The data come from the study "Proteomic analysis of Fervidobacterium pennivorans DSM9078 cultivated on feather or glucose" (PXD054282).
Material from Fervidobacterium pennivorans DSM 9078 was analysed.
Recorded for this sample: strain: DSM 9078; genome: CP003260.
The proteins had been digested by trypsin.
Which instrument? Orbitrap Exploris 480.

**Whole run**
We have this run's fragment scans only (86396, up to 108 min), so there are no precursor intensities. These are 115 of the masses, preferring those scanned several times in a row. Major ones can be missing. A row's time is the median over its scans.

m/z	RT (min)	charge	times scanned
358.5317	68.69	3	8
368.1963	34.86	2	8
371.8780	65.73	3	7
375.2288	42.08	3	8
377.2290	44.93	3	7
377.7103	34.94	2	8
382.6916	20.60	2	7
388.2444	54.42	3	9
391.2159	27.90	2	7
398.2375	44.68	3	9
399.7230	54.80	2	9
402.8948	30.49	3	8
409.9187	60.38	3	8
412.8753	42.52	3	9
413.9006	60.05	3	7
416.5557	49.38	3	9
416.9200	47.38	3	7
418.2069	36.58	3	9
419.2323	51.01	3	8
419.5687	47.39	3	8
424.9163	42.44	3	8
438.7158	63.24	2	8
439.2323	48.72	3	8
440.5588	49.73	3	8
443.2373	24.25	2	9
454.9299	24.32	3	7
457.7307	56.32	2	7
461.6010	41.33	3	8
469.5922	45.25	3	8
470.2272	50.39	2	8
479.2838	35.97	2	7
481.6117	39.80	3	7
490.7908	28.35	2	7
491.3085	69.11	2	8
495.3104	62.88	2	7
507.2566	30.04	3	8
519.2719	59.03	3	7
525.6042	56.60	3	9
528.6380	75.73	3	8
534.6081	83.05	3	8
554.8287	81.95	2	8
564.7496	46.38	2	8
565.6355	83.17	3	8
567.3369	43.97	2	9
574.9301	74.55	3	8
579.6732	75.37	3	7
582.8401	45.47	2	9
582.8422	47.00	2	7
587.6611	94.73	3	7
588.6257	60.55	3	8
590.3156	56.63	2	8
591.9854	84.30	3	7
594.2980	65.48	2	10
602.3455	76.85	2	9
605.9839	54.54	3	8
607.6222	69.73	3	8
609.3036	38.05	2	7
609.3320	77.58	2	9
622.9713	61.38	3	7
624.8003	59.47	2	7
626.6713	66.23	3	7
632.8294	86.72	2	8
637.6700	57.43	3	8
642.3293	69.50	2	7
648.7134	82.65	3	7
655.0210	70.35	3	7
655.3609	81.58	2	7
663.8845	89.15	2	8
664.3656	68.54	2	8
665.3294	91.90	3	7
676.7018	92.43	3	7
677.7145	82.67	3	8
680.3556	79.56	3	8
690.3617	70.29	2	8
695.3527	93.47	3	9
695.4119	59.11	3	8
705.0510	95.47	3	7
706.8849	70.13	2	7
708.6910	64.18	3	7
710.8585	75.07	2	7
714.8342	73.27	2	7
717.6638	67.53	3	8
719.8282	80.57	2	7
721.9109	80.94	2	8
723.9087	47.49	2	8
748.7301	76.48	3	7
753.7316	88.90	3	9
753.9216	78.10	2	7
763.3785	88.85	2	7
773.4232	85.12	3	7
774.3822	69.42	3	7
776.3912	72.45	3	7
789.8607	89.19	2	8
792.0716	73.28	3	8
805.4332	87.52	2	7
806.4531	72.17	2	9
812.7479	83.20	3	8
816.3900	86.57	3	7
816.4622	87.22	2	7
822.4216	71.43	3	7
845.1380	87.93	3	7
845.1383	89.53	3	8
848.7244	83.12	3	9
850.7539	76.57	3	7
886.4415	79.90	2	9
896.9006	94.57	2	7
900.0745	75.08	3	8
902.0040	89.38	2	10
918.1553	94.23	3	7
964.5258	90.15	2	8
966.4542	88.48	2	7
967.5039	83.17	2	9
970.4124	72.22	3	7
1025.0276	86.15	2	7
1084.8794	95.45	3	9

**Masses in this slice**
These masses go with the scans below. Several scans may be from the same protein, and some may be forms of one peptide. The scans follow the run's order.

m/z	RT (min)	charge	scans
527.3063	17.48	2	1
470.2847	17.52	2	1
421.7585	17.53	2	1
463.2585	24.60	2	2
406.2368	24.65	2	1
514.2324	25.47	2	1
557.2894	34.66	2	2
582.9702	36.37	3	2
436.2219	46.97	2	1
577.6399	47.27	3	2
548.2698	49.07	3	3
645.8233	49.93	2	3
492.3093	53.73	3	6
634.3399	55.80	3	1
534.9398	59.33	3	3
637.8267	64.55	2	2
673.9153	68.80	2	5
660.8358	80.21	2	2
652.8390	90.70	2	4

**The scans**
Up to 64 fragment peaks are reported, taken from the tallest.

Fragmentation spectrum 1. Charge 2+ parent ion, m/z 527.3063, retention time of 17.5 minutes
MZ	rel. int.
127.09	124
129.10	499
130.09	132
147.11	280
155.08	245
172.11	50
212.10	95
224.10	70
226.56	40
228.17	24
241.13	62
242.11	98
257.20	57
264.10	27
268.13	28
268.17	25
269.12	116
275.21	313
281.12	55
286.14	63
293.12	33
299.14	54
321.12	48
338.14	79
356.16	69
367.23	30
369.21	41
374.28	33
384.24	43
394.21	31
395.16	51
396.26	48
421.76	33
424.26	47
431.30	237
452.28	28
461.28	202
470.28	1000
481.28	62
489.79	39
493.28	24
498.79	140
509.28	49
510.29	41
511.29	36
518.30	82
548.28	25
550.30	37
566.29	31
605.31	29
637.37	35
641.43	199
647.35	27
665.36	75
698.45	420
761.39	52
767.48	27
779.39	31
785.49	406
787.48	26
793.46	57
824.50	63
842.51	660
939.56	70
Potential peptides:
* GGPGSGPIGVKK (prob. 99%)
From: Probable glycine dehydrogenase (decarboxylating) subunit 2 (gcvPB, H9UCE6)
Identified fragments: internal GP-CO (127.09), y1-H2O (129.10), y1-NH3 (130.09), y1 (147.11), internal GP (155.08), b3 (212.10), internal PGS-H2O (224.10), internal VK (228.17), a4 (241.13), internal PGS (242.11), y2-H2O (257.20), internal GPI (268.17), b4 (269.12), y2 (275.21), internal GPGS (299.14), b5-H2O (338.14), b5 (356.16), internal PIGV (367.23), y3 (374.28), y8-H2O²⁺ (384.24), b6-H2O (395.16), y9²⁺ (421.76), y4 (431.30), y10-H2O²⁺ (461.28), y10²⁺ (470.28), y11-H2O²⁺ (489.79), y11²⁺ (498.79), p-H2O²⁺ (518.30), b8-H2O (605.31), y6 (641.43), y7 (698.45), b10-H2O (761.39), y8-H2O (767.48), y8 (785.49), y9-H2O (824.50), y9 (842.51), y10 (939.56)

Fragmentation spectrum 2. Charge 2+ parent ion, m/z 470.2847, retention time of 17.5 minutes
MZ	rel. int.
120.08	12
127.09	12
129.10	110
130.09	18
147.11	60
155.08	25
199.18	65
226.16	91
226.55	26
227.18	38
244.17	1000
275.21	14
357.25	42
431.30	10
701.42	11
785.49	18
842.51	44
Relative to scan 1, the neutral mass is about 114.04 Da lighter. Shared peaks include scan 1's y1, y2, y4, y8 and y9. Shifted by that mass: that scan's b4 to 155.08 (b2 here).
Potential peptides:
* PGSGPIGVKK (prob. 99%)
From: Probable glycine dehydrogenase (decarboxylating) subunit 2 (gcvPB, H9UCE6)
Identified fragments: a2 (127.09), y1-H2O (129.10), y1-NH3 (130.09), y1 (147.11), b2 (155.08), y2 (275.21), y3-NH3 (357.25), y4 (431.30), y8 (785.49), y9 (842.51)

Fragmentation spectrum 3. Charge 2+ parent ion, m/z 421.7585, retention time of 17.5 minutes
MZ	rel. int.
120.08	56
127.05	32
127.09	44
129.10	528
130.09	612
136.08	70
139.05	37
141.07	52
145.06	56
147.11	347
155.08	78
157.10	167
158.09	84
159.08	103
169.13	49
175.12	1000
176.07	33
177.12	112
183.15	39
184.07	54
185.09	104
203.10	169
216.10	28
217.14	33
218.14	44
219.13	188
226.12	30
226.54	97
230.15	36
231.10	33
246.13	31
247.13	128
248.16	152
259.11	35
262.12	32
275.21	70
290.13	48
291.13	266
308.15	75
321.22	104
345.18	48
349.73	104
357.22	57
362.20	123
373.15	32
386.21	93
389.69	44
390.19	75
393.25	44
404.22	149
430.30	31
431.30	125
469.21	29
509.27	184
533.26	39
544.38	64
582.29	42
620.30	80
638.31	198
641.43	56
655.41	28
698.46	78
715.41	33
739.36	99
Against scan 2, this peptide measures about 97.05 Da lighter. The peaks in common include scan 2's y1, y2 and y4.
Potential peptides:
* GSGPIGVKK (prob. 99%)
From: Probable glycine dehydrogenase (decarboxylating) subunit 2 (gcvPB, H9UCE6)
Identified fragments: b2-H2O (127.05), y1-H2O (129.10), y1-NH3 (130.09), b2 (145.06), y1 (147.11), b3-H2O (184.07), y2 (275.21), y6²⁺ (321.22), y7²⁺ (349.73), y8²⁺ (393.25), y4 (431.30), y5 (544.38), y6 (641.43), y7 (698.46)

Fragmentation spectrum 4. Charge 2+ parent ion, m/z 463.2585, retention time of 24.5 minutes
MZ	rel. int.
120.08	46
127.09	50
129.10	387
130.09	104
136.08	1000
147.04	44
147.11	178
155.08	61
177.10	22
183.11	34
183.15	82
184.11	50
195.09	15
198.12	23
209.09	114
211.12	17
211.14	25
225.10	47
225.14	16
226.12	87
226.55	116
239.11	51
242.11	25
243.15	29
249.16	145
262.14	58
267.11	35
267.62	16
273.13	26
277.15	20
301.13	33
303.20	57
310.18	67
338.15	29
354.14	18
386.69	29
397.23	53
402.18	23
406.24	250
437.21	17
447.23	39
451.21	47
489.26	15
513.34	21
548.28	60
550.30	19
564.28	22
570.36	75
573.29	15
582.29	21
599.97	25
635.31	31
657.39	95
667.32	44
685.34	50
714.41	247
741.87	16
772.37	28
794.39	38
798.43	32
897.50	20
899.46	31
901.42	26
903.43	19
Compared with scan 1, this peptide measures about 128.10 Da lighter. The peaks in common include scan 1's y1. Shifted by that mass: scan 1's y4 to 303.20 (y3 here), y6 to 513.34 (y5 here), y7 to 570.36 (y6 here), y8 to 657.39 (y7 here), y9 to 714.41 (y8 here).
Potential peptides:
* GGPGSGPIGVK (prob. 99%)
From: Probable glycine dehydrogenase (decarboxylating) subunit 2 (gcvPB, H9UCE6)
Identified fragments: y1-H2O (129.10), y1-NH3 (130.09), y1 (147.11), a3 (184.11), internal PGS (242.11), y3 (303.20), b5-H2O (338.15), y9-H2O²⁺ (397.23), y9²⁺ (406.24), y5 (513.34), y6 (570.36), y7 (657.39), y8 (714.41)

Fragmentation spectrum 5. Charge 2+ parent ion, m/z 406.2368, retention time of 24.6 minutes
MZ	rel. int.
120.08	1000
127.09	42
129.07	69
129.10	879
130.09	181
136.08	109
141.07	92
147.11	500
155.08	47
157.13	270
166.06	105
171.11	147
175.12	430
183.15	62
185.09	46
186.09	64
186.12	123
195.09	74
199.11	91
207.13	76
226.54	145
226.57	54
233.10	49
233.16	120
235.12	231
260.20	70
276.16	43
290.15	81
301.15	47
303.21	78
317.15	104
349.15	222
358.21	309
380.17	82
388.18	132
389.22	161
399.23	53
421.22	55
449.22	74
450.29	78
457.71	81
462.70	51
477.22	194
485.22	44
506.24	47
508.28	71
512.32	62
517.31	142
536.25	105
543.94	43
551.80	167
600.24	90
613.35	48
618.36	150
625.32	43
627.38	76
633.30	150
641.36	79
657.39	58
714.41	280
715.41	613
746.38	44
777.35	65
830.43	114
Relative to scan 4, the neutral mass is about 114.04 Da lighter. Shared peaks include that scan's y1, y7 and y8.
Potential peptides:
* PGSGPIGVK (prob. 55%)
From: Probable glycine dehydrogenase (decarboxylating) subunit 2 (gcvPB, H9UCE6), if the peptide is right
Identified fragments: a2 (127.09), y1-H2O (129.10), y1-NH3 (130.09), y1 (147.11), b2 (155.08), y7 (657.39), y8 (714.41)

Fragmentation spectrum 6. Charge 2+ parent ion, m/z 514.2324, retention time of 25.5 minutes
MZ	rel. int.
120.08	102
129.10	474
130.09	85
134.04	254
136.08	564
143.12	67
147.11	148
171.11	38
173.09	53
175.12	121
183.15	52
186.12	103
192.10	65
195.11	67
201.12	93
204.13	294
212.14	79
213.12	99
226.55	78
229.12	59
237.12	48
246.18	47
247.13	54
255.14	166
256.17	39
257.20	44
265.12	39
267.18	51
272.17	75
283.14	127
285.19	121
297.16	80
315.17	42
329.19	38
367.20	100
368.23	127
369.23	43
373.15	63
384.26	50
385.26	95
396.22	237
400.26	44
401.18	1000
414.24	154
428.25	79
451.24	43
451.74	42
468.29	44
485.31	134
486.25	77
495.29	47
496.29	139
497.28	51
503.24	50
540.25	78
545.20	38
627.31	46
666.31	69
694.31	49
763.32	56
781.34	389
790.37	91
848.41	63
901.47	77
Potential peptides:
* KTESGYDLD (prob. 98%)
From: Probable glycine dehydrogenase (decarboxylating) subunit 2 (gcvPB, H9UCE6)
Identified fragments: y1 (134.04), Y immonium (136.08), b2-H2O (212.14), b2-NH3 (213.12), y2-H2O (229.12), y2 (247.13), b5 (503.24), b6 (666.31), b7-H2O (763.32), b7 (781.34)

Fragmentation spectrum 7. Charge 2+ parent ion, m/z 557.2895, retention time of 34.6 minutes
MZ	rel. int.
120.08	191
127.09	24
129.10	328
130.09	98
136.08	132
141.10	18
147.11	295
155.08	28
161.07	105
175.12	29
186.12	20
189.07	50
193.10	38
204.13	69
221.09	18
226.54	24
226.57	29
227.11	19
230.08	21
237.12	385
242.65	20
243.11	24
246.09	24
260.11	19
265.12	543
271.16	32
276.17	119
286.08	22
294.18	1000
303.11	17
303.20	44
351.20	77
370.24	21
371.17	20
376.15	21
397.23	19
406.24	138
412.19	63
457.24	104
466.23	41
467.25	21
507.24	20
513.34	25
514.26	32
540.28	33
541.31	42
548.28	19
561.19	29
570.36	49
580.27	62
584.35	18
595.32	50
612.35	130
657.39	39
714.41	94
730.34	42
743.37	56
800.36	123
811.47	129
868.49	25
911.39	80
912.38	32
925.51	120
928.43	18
Against scan 4, the neutral mass is about 188.06 Da heavier. Shared peaks include that scan's y1, y3, y5, y6, y7, y8 and y9²⁺.
Potential peptides:
* GMGGPGSGPIGVK (prob. 98%)
From: Probable glycine dehydrogenase (decarboxylating) subunit 2 (gcvPB, H9UCE6)
Identified fragments: y1-H2O (129.10), y1-NH3 (130.09), y1 (147.11), a2 (161.07), b2 (189.07), b3 (246.09), b4 (303.11), y3 (303.20), y9-H2O²⁺ (397.23), y9²⁺ (406.24), y5 (513.34), p-H2O²⁺ (548.28), y6 (570.36), y7 (657.39), y8 (714.41), y9 (811.47), y10 (868.49), y11 (925.51)

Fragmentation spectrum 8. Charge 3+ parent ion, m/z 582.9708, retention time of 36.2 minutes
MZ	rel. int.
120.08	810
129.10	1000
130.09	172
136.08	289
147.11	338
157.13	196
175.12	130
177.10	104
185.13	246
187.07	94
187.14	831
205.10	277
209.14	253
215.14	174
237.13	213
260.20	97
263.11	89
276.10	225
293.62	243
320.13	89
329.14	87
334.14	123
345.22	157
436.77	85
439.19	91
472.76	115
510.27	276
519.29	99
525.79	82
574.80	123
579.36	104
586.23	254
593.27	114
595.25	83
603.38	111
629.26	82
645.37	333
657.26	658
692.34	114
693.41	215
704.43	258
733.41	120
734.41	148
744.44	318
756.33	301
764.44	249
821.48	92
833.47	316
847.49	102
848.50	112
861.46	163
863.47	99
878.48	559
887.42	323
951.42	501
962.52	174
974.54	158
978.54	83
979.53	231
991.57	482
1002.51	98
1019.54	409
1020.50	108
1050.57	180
Potential peptides:
* HVSDM[Oxidation]AVLNANYLRK (prob. 99%)
From: Probable glycine dehydrogenase (decarboxylating) subunit 2 (gcvPB, H9UCE6)
Identified fragments: y1-H2O (129.10), y1-NH3 (130.09), Y immonium (136.08), y1 (147.11), a2 (209.14), b2 (237.13), b5²⁺ (293.62), b6²⁺ (329.14), b4 (439.19), y4 (579.36), b5 (586.23), b6-CH4SO (593.27), b6 (657.26), b7-CH4SO (692.34), y5 (693.41), b7 (756.33), y6 (764.44), y7-NH3 (861.46), y7 (878.48), y8-NH3 (974.54), y8 (991.57)

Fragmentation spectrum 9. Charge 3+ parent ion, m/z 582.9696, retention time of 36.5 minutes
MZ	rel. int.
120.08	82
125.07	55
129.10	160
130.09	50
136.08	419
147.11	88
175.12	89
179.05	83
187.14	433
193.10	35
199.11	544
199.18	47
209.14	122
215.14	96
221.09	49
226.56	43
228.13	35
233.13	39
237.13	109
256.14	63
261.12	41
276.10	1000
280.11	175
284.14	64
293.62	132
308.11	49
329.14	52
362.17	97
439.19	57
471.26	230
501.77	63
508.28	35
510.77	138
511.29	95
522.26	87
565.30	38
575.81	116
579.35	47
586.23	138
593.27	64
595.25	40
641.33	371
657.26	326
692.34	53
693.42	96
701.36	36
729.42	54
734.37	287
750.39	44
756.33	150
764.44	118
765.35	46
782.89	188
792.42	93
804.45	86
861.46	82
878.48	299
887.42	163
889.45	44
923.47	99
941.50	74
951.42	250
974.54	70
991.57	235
The same precursor as scan 8 and at about the same time. The peaks in common include that scan's b5²⁺, b6, b6²⁺, b7, y1, y6, y7 and y8.
Potential peptides:
* HVSDM[Oxidation]AVLNANYLRK (prob. 99%)
From: Probable glycine dehydrogenase (decarboxylating) subunit 2 (gcvPB, H9UCE6)
Identified fragments: y1-H2O (129.10), y1-NH3 (130.09), Y immonium (136.08), y1 (147.11), a2 (209.14), b2 (237.13), b5²⁺ (293.62), b6²⁺ (329.14), b4 (439.19), b5 (586.23), b6-CH4SO (593.27), b6 (657.26), b7-CH4SO (692.34), b7 (756.33), y6 (764.44), y7-NH3 (861.46), y7 (878.48), y8-NH3 (974.54), y8 (991.57)

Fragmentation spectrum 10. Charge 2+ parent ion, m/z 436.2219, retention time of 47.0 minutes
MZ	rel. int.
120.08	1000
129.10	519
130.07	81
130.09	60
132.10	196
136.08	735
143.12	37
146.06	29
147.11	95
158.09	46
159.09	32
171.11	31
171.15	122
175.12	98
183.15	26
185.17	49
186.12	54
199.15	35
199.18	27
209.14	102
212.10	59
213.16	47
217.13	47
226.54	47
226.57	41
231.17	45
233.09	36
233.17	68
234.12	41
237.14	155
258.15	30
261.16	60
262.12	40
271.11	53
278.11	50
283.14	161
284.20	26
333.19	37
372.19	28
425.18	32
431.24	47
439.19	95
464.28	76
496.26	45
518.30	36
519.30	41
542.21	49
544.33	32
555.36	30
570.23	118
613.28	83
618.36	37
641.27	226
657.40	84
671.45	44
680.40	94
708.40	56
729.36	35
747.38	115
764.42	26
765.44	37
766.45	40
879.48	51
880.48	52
Potential peptides:
* HVSDMAVL (prob. 98%)
From: Probable glycine dehydrogenase (decarboxylating) subunit 2 (gcvPB, H9UCE6)
Identified fragments: y1 (132.10), a2 (209.14), y2-H2O (213.16), y2 (231.17), b2 (237.14), y3-H2O (284.20), b4 (439.19), b5 (570.23), a6 (613.28), b6 (641.27)

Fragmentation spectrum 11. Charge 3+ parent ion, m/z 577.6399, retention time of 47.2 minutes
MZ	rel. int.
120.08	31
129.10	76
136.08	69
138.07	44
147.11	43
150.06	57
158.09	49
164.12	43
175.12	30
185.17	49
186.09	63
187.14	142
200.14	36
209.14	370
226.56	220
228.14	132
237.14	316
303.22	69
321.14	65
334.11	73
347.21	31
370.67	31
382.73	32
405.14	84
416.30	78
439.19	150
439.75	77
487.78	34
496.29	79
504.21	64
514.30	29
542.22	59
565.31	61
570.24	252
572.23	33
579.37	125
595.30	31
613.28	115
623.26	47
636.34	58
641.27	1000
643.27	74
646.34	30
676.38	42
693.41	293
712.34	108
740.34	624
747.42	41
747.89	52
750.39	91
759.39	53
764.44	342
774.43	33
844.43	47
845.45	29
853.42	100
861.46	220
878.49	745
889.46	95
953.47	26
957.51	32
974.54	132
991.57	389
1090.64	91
Against scan 9, the neutral mass is about 15.99 Da lighter. The peaks in common include scan 9's b2, b4, y1, y6, y7 and y8. Shifted by that mass, divided by the ion's charge: that scan's b5 to 570.24, b6 to 641.27, b6²⁺ to 321.14, b7 to 740.34.
Potential peptides:
* HVSDMAVLNANYLRK (prob. 99%)
From: Probable glycine dehydrogenase (decarboxylating) subunit 2 (gcvPB, H9UCE6)
Identified fragments: y1-H2O (129.10), Y immonium (136.08), y1 (147.11), internal NA-CO (158.09), internal NA (186.09), y3-NH3²⁺ (200.14), a2 (209.14), internal LN (228.14), b2 (237.14), y2 (303.22), b6²⁺ (321.14), internal SDM (334.11), y5²⁺ (347.21), b7²⁺ (370.67), y6²⁺ (382.73), internal SDMA (405.14), y3 (416.30), b4 (439.19), y7²⁺ (439.75), y8-NH3²⁺ (487.78), y8²⁺ (496.29), b5 (570.24), a6 (613.28), b6-H2O (623.26), b6 (641.27), y5-NH3 (676.38), y5 (693.41), a7 (712.34), b7 (740.34), y6-NH3 (747.42), y13²⁺ (747.89), y6 (764.44), b8 (853.42), y7-NH3 (861.46), y7 (878.49), y8-NH3 (974.54), y8 (991.57), y9 (1090.64)

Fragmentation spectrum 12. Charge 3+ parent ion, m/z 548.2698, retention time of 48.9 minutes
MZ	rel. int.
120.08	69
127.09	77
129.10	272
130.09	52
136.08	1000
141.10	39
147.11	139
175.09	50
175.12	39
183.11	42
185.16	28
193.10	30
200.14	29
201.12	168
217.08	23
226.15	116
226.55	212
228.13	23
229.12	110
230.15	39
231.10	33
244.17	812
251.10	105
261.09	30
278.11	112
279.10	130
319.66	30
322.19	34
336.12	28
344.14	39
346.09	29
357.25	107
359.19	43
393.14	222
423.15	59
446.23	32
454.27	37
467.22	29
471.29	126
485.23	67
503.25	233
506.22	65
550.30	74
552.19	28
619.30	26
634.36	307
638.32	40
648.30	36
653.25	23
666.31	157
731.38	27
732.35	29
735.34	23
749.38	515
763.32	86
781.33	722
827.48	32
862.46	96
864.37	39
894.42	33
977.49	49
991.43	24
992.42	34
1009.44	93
Relative to scan 6, this peptide measures about 615.34 Da heavier. Shared peaks include scan 6's b5, b6 and b7. Moved by the same mass: that scan's y1 to 749.38 (y6 here), y2 to 862.46 (y7 here).
Potential peptides:
* KTESGYDLDYNLPK (prob. 99%)
From: Probable glycine dehydrogenase (decarboxylating) subunit 2 (gcvPB, H9UCE6)
Identified fragments: y1-H2O (129.10), y1-NH3 (130.09), Y immonium (136.08), y1 (147.11), internal NL-CO (200.14), internal DL-CO (201.12), internal ES (217.08), y2-H2O (226.15), internal NL (228.13), internal DL (229.12), b2 (230.15), internal TE (231.10), y2 (244.17), internal YD-CO (251.10), internal YN (278.11), internal YD (279.10), internal GYD (336.12), internal DLD (344.14), y3 (357.25), b3 (359.19), internal DYN (393.14), internal SGYD (423.15), b4 (446.23), y4-NH3 (454.27), y4 (471.29), b5-H2O (485.23), b5 (503.25), internal LDYN (506.22), y5 (634.36), a6 (638.32), b6-H2O (648.30), b6 (666.31), y6-H2O (731.38), y6-NH3 (732.35), y6 (749.38), b7-H2O (763.32), b7 (781.33), y7 (862.46), b8 (894.42), y8 (977.49), b9-H2O (991.43), b9-NH3 (992.42), b9 (1009.44)

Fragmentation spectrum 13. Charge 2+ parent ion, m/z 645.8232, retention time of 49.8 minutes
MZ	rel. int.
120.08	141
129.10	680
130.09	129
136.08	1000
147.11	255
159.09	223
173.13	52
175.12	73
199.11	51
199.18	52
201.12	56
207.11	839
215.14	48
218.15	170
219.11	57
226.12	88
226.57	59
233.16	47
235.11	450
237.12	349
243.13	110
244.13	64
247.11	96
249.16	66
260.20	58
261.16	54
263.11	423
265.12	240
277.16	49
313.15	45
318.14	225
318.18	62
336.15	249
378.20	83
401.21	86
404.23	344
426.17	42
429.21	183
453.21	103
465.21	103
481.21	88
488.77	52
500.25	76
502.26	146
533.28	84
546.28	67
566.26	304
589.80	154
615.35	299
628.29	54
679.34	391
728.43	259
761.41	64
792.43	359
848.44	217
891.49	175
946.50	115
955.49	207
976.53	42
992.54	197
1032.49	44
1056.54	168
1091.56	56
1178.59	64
Potential peptides:
* AYTYILTM[Oxidation]GNK (prob. 99%)
From: Probable glycine dehydrogenase (decarboxylating) subunit 2 (gcvPB, H9UCE6)
Identified fragments: y1-H2O (129.10), y1-NH3 (130.09), Y immonium (136.08), y1 (147.11), a2 (207.11), internal LT (215.14), b2 (235.11), internal YT-CO (237.12), y2-NH3 (244.13), internal YT-H2O (247.11), internal YI-CO (249.16), y2 (261.16), internal YT (265.12), internal YI (277.16), y3 (318.18), b3 (336.15), internal TYI (378.20), y4-CH4SO (401.21), y4 (465.21), b4-H2O (481.21), y5-CH4SO (502.26), y5 (566.26), y6-CH4SO (615.35), y6 (679.34), y7-CH4SO (728.43), y7 (792.43), y8-CH4SO (891.49), y8 (955.49), y9-CH4SO (992.54), y9 (1056.54)

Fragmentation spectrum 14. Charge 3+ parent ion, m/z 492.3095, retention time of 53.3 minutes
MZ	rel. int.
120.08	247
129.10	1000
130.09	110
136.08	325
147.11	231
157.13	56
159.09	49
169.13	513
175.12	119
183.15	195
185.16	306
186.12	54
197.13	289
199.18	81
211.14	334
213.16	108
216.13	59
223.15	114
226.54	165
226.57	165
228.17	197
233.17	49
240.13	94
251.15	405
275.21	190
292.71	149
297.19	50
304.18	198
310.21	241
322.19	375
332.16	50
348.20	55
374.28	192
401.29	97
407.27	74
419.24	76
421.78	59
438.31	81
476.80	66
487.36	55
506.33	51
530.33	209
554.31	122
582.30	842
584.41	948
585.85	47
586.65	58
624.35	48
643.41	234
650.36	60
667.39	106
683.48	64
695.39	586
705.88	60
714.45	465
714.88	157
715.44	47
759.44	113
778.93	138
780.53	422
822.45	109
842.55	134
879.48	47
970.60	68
Potential peptides:
* HLAPYLPVPIVKK (prob. 99%)
From: Probable glycine dehydrogenase (decarboxylating) subunit 2 (gcvPB, H9UCE6)
Identified fragments: y1-H2O (129.10), y1-NH3 (130.09), Y immonium (136.08), y1 (147.11), internal PV-CO (169.13), internal LP-CO (183.15), internal IV-CO (185.16), internal PV (197.13), internal LP (211.14), internal IV (213.16), a2 (223.15), internal VK (228.17), b2 (251.15), y2 (275.21), y5²⁺ (292.71), b3-H2O (304.18), internal LPV (310.21), b3 (322.19), internal APY (332.16), b6²⁺ (348.20), y3 (374.28), internal LPVP (407.27), b4 (419.24), internal PIVK (438.31), y4 (487.36), internal PVPIV (506.33), a5 (554.31), b5 (582.30), y5 (584.41), a6 (667.39), y6 (683.48), b6 (695.39), y7 (780.53)

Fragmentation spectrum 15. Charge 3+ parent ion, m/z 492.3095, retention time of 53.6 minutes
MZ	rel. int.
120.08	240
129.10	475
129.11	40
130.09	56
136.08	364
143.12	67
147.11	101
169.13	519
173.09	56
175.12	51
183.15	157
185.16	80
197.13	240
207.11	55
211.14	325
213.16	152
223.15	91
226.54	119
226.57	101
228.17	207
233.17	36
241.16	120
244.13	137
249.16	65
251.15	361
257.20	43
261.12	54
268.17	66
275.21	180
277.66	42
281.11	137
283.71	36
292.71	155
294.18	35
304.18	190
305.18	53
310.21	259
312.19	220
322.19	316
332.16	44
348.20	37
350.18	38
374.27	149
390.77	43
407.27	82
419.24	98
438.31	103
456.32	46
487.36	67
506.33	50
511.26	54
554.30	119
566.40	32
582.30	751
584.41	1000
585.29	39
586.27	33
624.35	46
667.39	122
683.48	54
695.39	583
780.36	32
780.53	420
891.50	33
The same precursor as scan 14 and at about the same time. Recurring here: that scan's y1, y2, y3, y4, y5, y5²⁺, y6 and y7.
Potential peptides:
* HLAPYLPVPIVKK (prob. 99%)
From: Probable glycine dehydrogenase (decarboxylating) subunit 2 (gcvPB, H9UCE6)
Identified fragments: y1-H2O (129.10), y1-NH3 (130.09), Y immonium (136.08), y1 (147.11), internal PV-CO (169.13), internal LP-CO (183.15), internal IV-CO (185.16), internal PV (197.13), internal LP (211.14), internal IV (213.16), a2 (223.15), internal VK (228.17), b2 (251.15), y2-H2O (257.20), internal PY (261.12), y2 (275.21), y5²⁺ (292.71), internal PVP (294.18), b3-H2O (304.18), internal LPV (310.21), b3 (322.19), internal APY (332.16), b6²⁺ (348.20), y3 (374.27), y7²⁺ (390.77), internal LPVP (407.27), b4 (419.24), internal PIVK (438.31), y4 (487.36), internal PVPIV (506.33), a5 (554.30), b5 (582.30), y5 (584.41), a6 (667.39), y6 (683.48), b6 (695.39), y7 (780.53), b8 (891.50)

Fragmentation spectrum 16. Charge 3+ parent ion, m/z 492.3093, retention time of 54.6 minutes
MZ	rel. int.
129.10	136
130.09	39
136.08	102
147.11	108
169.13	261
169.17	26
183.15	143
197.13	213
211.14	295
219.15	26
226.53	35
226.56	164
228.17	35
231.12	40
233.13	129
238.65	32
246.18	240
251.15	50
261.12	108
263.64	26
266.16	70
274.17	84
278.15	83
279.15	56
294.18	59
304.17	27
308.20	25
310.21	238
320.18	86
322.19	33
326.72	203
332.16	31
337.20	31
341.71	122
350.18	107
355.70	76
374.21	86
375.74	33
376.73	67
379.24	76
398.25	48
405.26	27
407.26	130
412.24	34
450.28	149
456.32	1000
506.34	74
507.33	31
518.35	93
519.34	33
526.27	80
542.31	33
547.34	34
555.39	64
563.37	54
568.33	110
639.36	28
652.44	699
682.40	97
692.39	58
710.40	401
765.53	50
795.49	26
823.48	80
Potential peptides:
* KHLAPYLPVPIVK (prob. 99%)
From: Probable glycine dehydrogenase (decarboxylating) subunit 2 (gcvPB, H9UCE6)
Identified fragments: y1-H2O (129.10), y1-NH3 (130.09), Y immonium (136.08), y1 (147.11), internal PV-CO (169.13), internal LP-CO (183.15), internal PV (197.13), internal LP (211.14), y2-H2O (228.17), internal PY-CO (233.13), y2 (246.18), internal HL (251.15), internal PY (261.12), b2 (266.16), b5²⁺ (274.17), internal PVP (294.18), internal LPV (310.21), internal HLA (322.19), y6²⁺ (326.72), internal APY (332.16), b6²⁺ (355.70), internal PYL (374.21), internal LPVP (407.26), b7²⁺ (412.24), b4 (450.28), y4 (456.32), a5 (519.34), b5 (547.34), y5 (555.39), y6 (652.44), a6 (682.40), b6-H2O (692.39), b6 (710.40), y7 (765.53), a7 (795.49), b7 (823.48)

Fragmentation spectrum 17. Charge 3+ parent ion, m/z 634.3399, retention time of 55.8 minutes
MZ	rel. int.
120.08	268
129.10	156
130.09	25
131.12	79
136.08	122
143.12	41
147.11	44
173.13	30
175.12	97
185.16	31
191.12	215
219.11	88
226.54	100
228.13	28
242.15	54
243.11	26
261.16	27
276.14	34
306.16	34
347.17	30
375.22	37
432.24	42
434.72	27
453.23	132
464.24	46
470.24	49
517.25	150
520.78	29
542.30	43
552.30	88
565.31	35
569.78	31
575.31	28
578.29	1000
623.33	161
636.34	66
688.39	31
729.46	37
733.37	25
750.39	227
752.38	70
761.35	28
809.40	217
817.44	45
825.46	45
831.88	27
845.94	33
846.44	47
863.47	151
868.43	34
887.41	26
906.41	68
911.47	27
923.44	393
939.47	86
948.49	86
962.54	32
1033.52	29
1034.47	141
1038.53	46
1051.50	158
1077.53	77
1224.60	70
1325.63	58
Potential peptides:
* GLKHVSDMAVLNANYLR (prob. 99%)
From: Probable glycine dehydrogenase (decarboxylating) subunit 2 (gcvPB, H9UCE6)
Identified fragments: Y immonium (136.08), a2 (143.12), y1 (175.12), y7²⁺ (432.24), b8²⁺ (434.72), b9²⁺ (470.24), y4 (565.31), y5 (636.34), y13²⁺ (733.37), y6 (750.39), y7-NH3 (846.44), y7 (863.47), b8 (868.43), a9 (911.47), b9 (939.47), y8 (962.54), b10 (1038.53)
Likely interfering peptide: LQSSYTFEMELNGEKK (3+, m/z 635.31): y1 (147.11), b2 (242.15), y5 (575.31), y7 (817.44), y8 (948.49), y9 (1077.53), y10 (1224.60), y11 (1325.63)

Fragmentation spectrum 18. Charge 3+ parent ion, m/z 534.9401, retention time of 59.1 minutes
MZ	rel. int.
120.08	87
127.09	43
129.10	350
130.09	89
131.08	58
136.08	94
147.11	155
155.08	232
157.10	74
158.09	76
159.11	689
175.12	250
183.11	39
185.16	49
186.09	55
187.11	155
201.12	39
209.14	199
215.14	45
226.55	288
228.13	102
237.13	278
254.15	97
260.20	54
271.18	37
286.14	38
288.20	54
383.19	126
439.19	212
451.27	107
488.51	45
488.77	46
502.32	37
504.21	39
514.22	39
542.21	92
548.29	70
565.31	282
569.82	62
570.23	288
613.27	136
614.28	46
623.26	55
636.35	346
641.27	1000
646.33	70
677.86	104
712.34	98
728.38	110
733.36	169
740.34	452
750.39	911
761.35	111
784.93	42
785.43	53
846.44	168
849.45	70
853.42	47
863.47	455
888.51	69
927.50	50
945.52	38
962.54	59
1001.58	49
Compared with scan 11, this peptide measures about 128.10 Da lighter. The peaks in common include scan 11's b2, b4, b5, b6, b7 and b8. Moved by the same mass: that scan's y2 to 175.12 (y1 here), y3 to 288.20 (y2 here), y5 to 565.31 (y4 here), y6 to 636.35 (y5 here), y7 to 750.39 (y6 here).
Potential peptides:
* HVSDMAVLNANYLR (prob. 99%)
From: Probable glycine dehydrogenase (decarboxylating) subunit 2 (gcvPB, H9UCE6)
Identified fragments: Y immonium (136.08), y1-NH3 (158.09), internal VS-CO (159.11), y1 (175.12), internal NA (186.09), internal VS (187.11), a2 (209.14), internal LN (228.13), b2 (237.13), y2-NH3 (271.18), y2 (288.20), b4 (439.19), y3 (451.27), y4-NH3 (548.29), y4 (565.31), b5 (570.23), b6-H2O (623.26), y5 (636.35), b6 (641.27), a7 (712.34), b7 (740.34), y6 (750.39), y7-NH3 (846.44), b8 (853.42), y7 (863.47), y8-NH3 (945.52), y8 (962.54)

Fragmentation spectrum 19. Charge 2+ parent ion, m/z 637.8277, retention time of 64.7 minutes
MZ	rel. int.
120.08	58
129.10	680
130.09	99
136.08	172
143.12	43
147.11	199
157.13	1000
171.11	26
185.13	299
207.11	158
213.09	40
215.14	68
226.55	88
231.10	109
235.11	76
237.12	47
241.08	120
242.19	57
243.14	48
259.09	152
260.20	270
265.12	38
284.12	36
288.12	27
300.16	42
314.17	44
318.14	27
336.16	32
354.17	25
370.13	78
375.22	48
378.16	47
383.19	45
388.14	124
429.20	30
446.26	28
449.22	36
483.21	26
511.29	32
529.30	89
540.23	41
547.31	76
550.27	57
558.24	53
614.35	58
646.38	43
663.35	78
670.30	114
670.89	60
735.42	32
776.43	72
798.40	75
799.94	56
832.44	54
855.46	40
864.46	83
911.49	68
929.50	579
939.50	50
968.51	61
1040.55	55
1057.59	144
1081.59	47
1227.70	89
Against scan 13, this peptide measures about 15.99 Da lighter. Recurring here: that scan's b2, b3 and y1. Moved by the same mass: that scan's y4 to 449.22, y5 to 550.27, y6 to 663.35, y7 to 776.43, y8 to 939.50.
Potential peptides:
* AYTYILTMGNK (prob. 99%)
From: Probable glycine dehydrogenase (decarboxylating) subunit 2 (gcvPB, H9UCE6)
Identified fragments: y1-H2O (129.10), y1-NH3 (130.09), Y immonium (136.08), y1 (147.11), a2 (207.11), b2 (235.11), b3 (336.16), y4 (449.22), y5 (550.27), y6 (663.35), y7 (776.43), y8 (939.50), y9 (1040.55)
Likely interfering peptide: AIEEEIGIKPGEVTADLK (3+, m/z 638.01): b2 (185.13), y2 (260.20), b3 (314.17), y3 (375.22), y4 (446.26), y5 (547.31), y6 (646.38), y8 (832.44), y9 (929.50), y10 (1057.59), y12 (1227.70)

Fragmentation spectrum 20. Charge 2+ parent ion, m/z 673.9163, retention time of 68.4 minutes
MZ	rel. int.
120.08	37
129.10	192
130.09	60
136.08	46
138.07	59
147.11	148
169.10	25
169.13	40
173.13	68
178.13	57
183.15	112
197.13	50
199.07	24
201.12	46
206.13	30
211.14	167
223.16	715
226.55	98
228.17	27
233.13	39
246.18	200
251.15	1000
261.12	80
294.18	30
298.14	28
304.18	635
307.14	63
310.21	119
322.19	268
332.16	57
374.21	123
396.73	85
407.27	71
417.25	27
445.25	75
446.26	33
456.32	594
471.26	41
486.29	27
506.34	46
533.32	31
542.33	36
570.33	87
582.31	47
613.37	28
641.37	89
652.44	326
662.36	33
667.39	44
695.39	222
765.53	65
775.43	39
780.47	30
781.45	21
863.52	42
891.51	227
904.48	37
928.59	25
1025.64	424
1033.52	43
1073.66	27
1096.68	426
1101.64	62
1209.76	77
Against scan 16, the neutral mass is about 128.09 Da lighter. The peaks in common include that scan's y1, y2, y4, y6 and y7. Shifted by that mass: that scan's b4 to 322.19 (b3 here), b6 to 582.31 (b5 here), b7 to 695.39 (b6 here).
Potential peptides:
* HLAPYLPVPIVK (prob. 99%)
From: Probable glycine dehydrogenase (decarboxylating) subunit 2 (gcvPB, H9UCE6)
Identified fragments: y1-H2O (129.10), y1-NH3 (130.09), Y immonium (136.08), y1 (147.11), internal AP (169.10), internal PV-CO (169.13), internal LP-CO (183.15), internal PV (197.13), internal LP (211.14), a2 (223.16), y2-H2O (228.17), internal PY-CO (233.13), y2 (246.18), b2 (251.15), internal PY (261.12), internal PVP (294.18), b3-H2O (304.18), internal LPV (310.21), b3 (322.19), internal APY (332.16), internal PYL (374.21), b7²⁺ (396.73), internal LPVP (407.27), internal LAPY (445.25), b8²⁺ (446.26), y4 (456.32), internal PYLP (471.26), internal PVPIV (506.34), b10-H2O²⁺ (542.33), internal PYLPV (570.33), b5 (582.31), y6 (652.44), a6 (667.39), b6 (695.39), y7 (765.53), a8 (863.52), b8 (891.51), y8 (928.59), y9 (1025.64), a10 (1073.66), y10 (1096.68), b10 (1101.64), y11 (1209.76)
Likely interfering peptide: ESVEELELLC[Carbamidomethyl]K (2+, m/z 674.84): y2 (307.14), y4 (533.32), y5 (662.36), y7 (904.48), y8 (1033.52)

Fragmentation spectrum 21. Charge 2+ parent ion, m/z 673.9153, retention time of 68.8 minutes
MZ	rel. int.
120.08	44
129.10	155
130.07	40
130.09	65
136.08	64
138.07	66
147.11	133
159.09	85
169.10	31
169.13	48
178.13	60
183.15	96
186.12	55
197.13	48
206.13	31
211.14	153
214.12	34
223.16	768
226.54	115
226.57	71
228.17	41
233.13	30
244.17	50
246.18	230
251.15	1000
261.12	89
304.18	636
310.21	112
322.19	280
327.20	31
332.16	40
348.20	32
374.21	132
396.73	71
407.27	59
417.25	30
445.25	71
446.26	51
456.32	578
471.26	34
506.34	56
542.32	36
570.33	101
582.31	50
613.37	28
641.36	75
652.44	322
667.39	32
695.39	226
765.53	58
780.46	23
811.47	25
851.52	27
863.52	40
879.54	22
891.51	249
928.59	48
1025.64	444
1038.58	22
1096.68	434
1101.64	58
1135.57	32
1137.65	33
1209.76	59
Same precursor as scan 20 and at about the same time. The peaks in common include that scan's y2, y4, y6, y7, y8, y9, y10 and y11.
Potential peptides:
* HLAPYLPVPIVK (prob. 99%)
From: Probable glycine dehydrogenase (decarboxylating) subunit 2 (gcvPB, H9UCE6)
Identified fragments: y1-H2O (129.10), y1-NH3 (130.09), Y immonium (136.08), y1 (147.11), internal AP (169.10), internal PV-CO (169.13), internal LP-CO (183.15), internal PV (197.13), internal LP (211.14), a2 (223.16), y2-H2O (228.17), internal PY-CO (233.13), y2 (246.18), b2 (251.15), internal PY (261.12), b3-H2O (304.18), internal LPV (310.21), b3 (322.19), internal APY (332.16), b6²⁺ (348.20), internal PYL (374.21), b7²⁺ (396.73), internal LPVP (407.27), internal LAPY (445.25), b8²⁺ (446.26), y4 (456.32), internal PYLP (471.26), internal PVPIV (506.34), internal PYLPV (570.33), b5 (582.31), y6 (652.44), a6 (667.39), b6 (695.39), y7 (765.53), a8 (863.52), b8 (891.51), y8 (928.59), y9 (1025.64), y10 (1096.68), b10 (1101.64), y11 (1209.76)

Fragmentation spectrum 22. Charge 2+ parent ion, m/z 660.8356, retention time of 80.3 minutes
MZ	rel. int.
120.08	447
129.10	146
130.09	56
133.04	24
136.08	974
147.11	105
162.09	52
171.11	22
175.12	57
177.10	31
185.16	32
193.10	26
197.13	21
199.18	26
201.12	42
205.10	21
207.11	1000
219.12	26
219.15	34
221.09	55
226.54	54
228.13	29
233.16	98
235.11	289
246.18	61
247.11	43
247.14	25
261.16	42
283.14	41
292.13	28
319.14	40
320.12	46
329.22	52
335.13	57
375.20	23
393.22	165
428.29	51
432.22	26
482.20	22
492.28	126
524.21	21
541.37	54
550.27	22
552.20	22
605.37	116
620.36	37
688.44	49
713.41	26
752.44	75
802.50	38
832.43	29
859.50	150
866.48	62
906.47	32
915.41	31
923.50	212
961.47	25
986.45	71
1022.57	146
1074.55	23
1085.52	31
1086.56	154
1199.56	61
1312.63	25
Potential peptides:
* SFYGNFLVM[Oxidation]VK (prob. 99%)
From: Probable glycine dehydrogenase (decarboxylating) subunit 2 (gcvPB, H9UCE6)
Identified fragments: F immonium (120.08), y1-H2O (129.10), y1-NH3 (130.09), Y immonium (136.08), y1 (147.11), internal YG-CO (193.10), a2 (207.11), internal VM[Oxidation]-CO (219.12), internal YG (221.09), internal FL-CO (233.16), b2 (235.11), y2 (246.18), internal VM[Oxidation] (247.11), internal FL (261.16), internal GNF (319.14), y3-CH4SO (329.22), internal YGN (335.13), internal NFL (375.20), y3 (393.22), y4-CH4SO (428.29), internal GNFL (432.22), internal FYGN (482.20), y4 (492.28), y5-CH4SO (541.37), b5-NH3 (552.20), y5 (605.37), y6-CH4SO (688.44), y6 (752.44), y8-CH4SO (859.50), y7 (866.48), y8-NH3 (906.47), y8 (923.50), y9-CH4SO (1022.57), y9 (1086.56)
Likely interfering peptide: YAGFDIINVANNHM[Oxidation]LDR (3+, m/z 660.32): y1 (175.12), b3 (292.13), y4 (550.27), y7 (915.41), y8 (986.45), y9 (1085.52), y10 (1199.56), y11 (1312.63)

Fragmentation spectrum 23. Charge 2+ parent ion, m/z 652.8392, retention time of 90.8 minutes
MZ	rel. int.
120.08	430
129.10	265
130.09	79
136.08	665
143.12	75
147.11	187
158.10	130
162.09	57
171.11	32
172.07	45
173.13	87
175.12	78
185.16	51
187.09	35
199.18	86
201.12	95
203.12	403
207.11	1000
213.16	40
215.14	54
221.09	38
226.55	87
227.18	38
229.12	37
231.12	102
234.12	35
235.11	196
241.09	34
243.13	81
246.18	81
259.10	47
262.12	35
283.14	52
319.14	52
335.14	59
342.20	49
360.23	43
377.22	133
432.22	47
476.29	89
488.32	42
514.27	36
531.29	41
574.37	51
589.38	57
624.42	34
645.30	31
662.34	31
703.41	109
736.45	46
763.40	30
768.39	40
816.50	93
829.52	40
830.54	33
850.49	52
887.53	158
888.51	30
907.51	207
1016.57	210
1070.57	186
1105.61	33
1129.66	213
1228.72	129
Relative to scan 22, this peptide measures about 15.99 Da lighter. Recurring here: scan 22's b2, y1 and y2. Moved by the same mass: that scan's y3 to 377.22, y4 to 476.29, y5 to 589.38, y6 to 736.45, y7 to 850.49.
Potential peptides:
* SFYGNFLVMVK (prob. 99%)
From: Probable glycine dehydrogenase (decarboxylating) subunit 2 (gcvPB, H9UCE6)
Identified fragments: F immonium (120.08), y1-H2O (129.10), y1-NH3 (130.09), Y immonium (136.08), y1 (147.11), internal GN (172.07), internal LV-CO (185.16), a2 (207.11), internal LV (213.16), internal YG (221.09), internal NF-CO (234.12), b2 (235.11), y2 (246.18), internal NF (262.12), internal GNF (319.14), internal YGN (335.14), internal FLV (360.23), y3 (377.22), internal GNFL (432.22), y4 (476.29), y5 (589.38), y6 (736.45), y7 (850.49), y8 (907.51), y9 (1070.57)
Likely interfering peptide: MVGNSLEVLEAIETLKGR (3+, m/z 653.69): y1 (175.12), b2 (231.12), y5 (574.37), y6 (703.41), y7 (816.50), y8 (887.53), y9 (1016.57), y10 (1129.66), y11 (1228.72)

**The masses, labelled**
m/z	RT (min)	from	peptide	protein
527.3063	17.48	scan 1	GGPGSGPIGVKK	gcvPB
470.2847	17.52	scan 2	PGSGPIGVKK	gcvPB
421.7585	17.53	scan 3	GSGPIGVKK	gcvPB
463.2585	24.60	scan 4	GGPGSGPIGVK	gcvPB
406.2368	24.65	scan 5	PGSGPIGVK (uncertain)	gcvPB, if the peptide is right
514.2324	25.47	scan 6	KTESGYDLD	gcvPB
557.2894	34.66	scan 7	GMGGPGSGPIGVK	gcvPB
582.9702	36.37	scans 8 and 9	HVSDM[Oxidation]AVLNANYLRK	gcvPB
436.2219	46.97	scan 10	HVSDMAVL	gcvPB
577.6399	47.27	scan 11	HVSDMAVLNANYLRK	gcvPB
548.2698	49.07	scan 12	KTESGYDLDYNLPK	gcvPB
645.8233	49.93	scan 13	AYTYILTM[Oxidation]GNK	gcvPB
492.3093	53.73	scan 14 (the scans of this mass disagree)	HLAPYLPVPIVKK	gcvPB
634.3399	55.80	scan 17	GLKHVSDMAVLNANYLR	gcvPB
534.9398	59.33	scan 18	HVSDMAVLNANYLR	gcvPB
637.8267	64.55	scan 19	AYTYILTMGNK	gcvPB
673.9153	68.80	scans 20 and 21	HLAPYLPVPIVK	gcvPB
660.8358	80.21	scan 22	SFYGNFLVM[Oxidation]VK	gcvPB
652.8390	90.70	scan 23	SFYGNFLVMVK	gcvPB

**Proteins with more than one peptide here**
- Scans 1, 2, 3, 4, 6, 7, 8, 9, 10, 11, 12, 13, 14, 15, 16, 17, 18, 19, 20, 21, 22 and 23: 16 peptides of Probable glycine dehydrogenase (decarboxylating) subunit 2 (gcvPB, H9UCE6). These scans cover residues 271-310 and 317-356 of its 477 residues. Scan 5 may belong here too.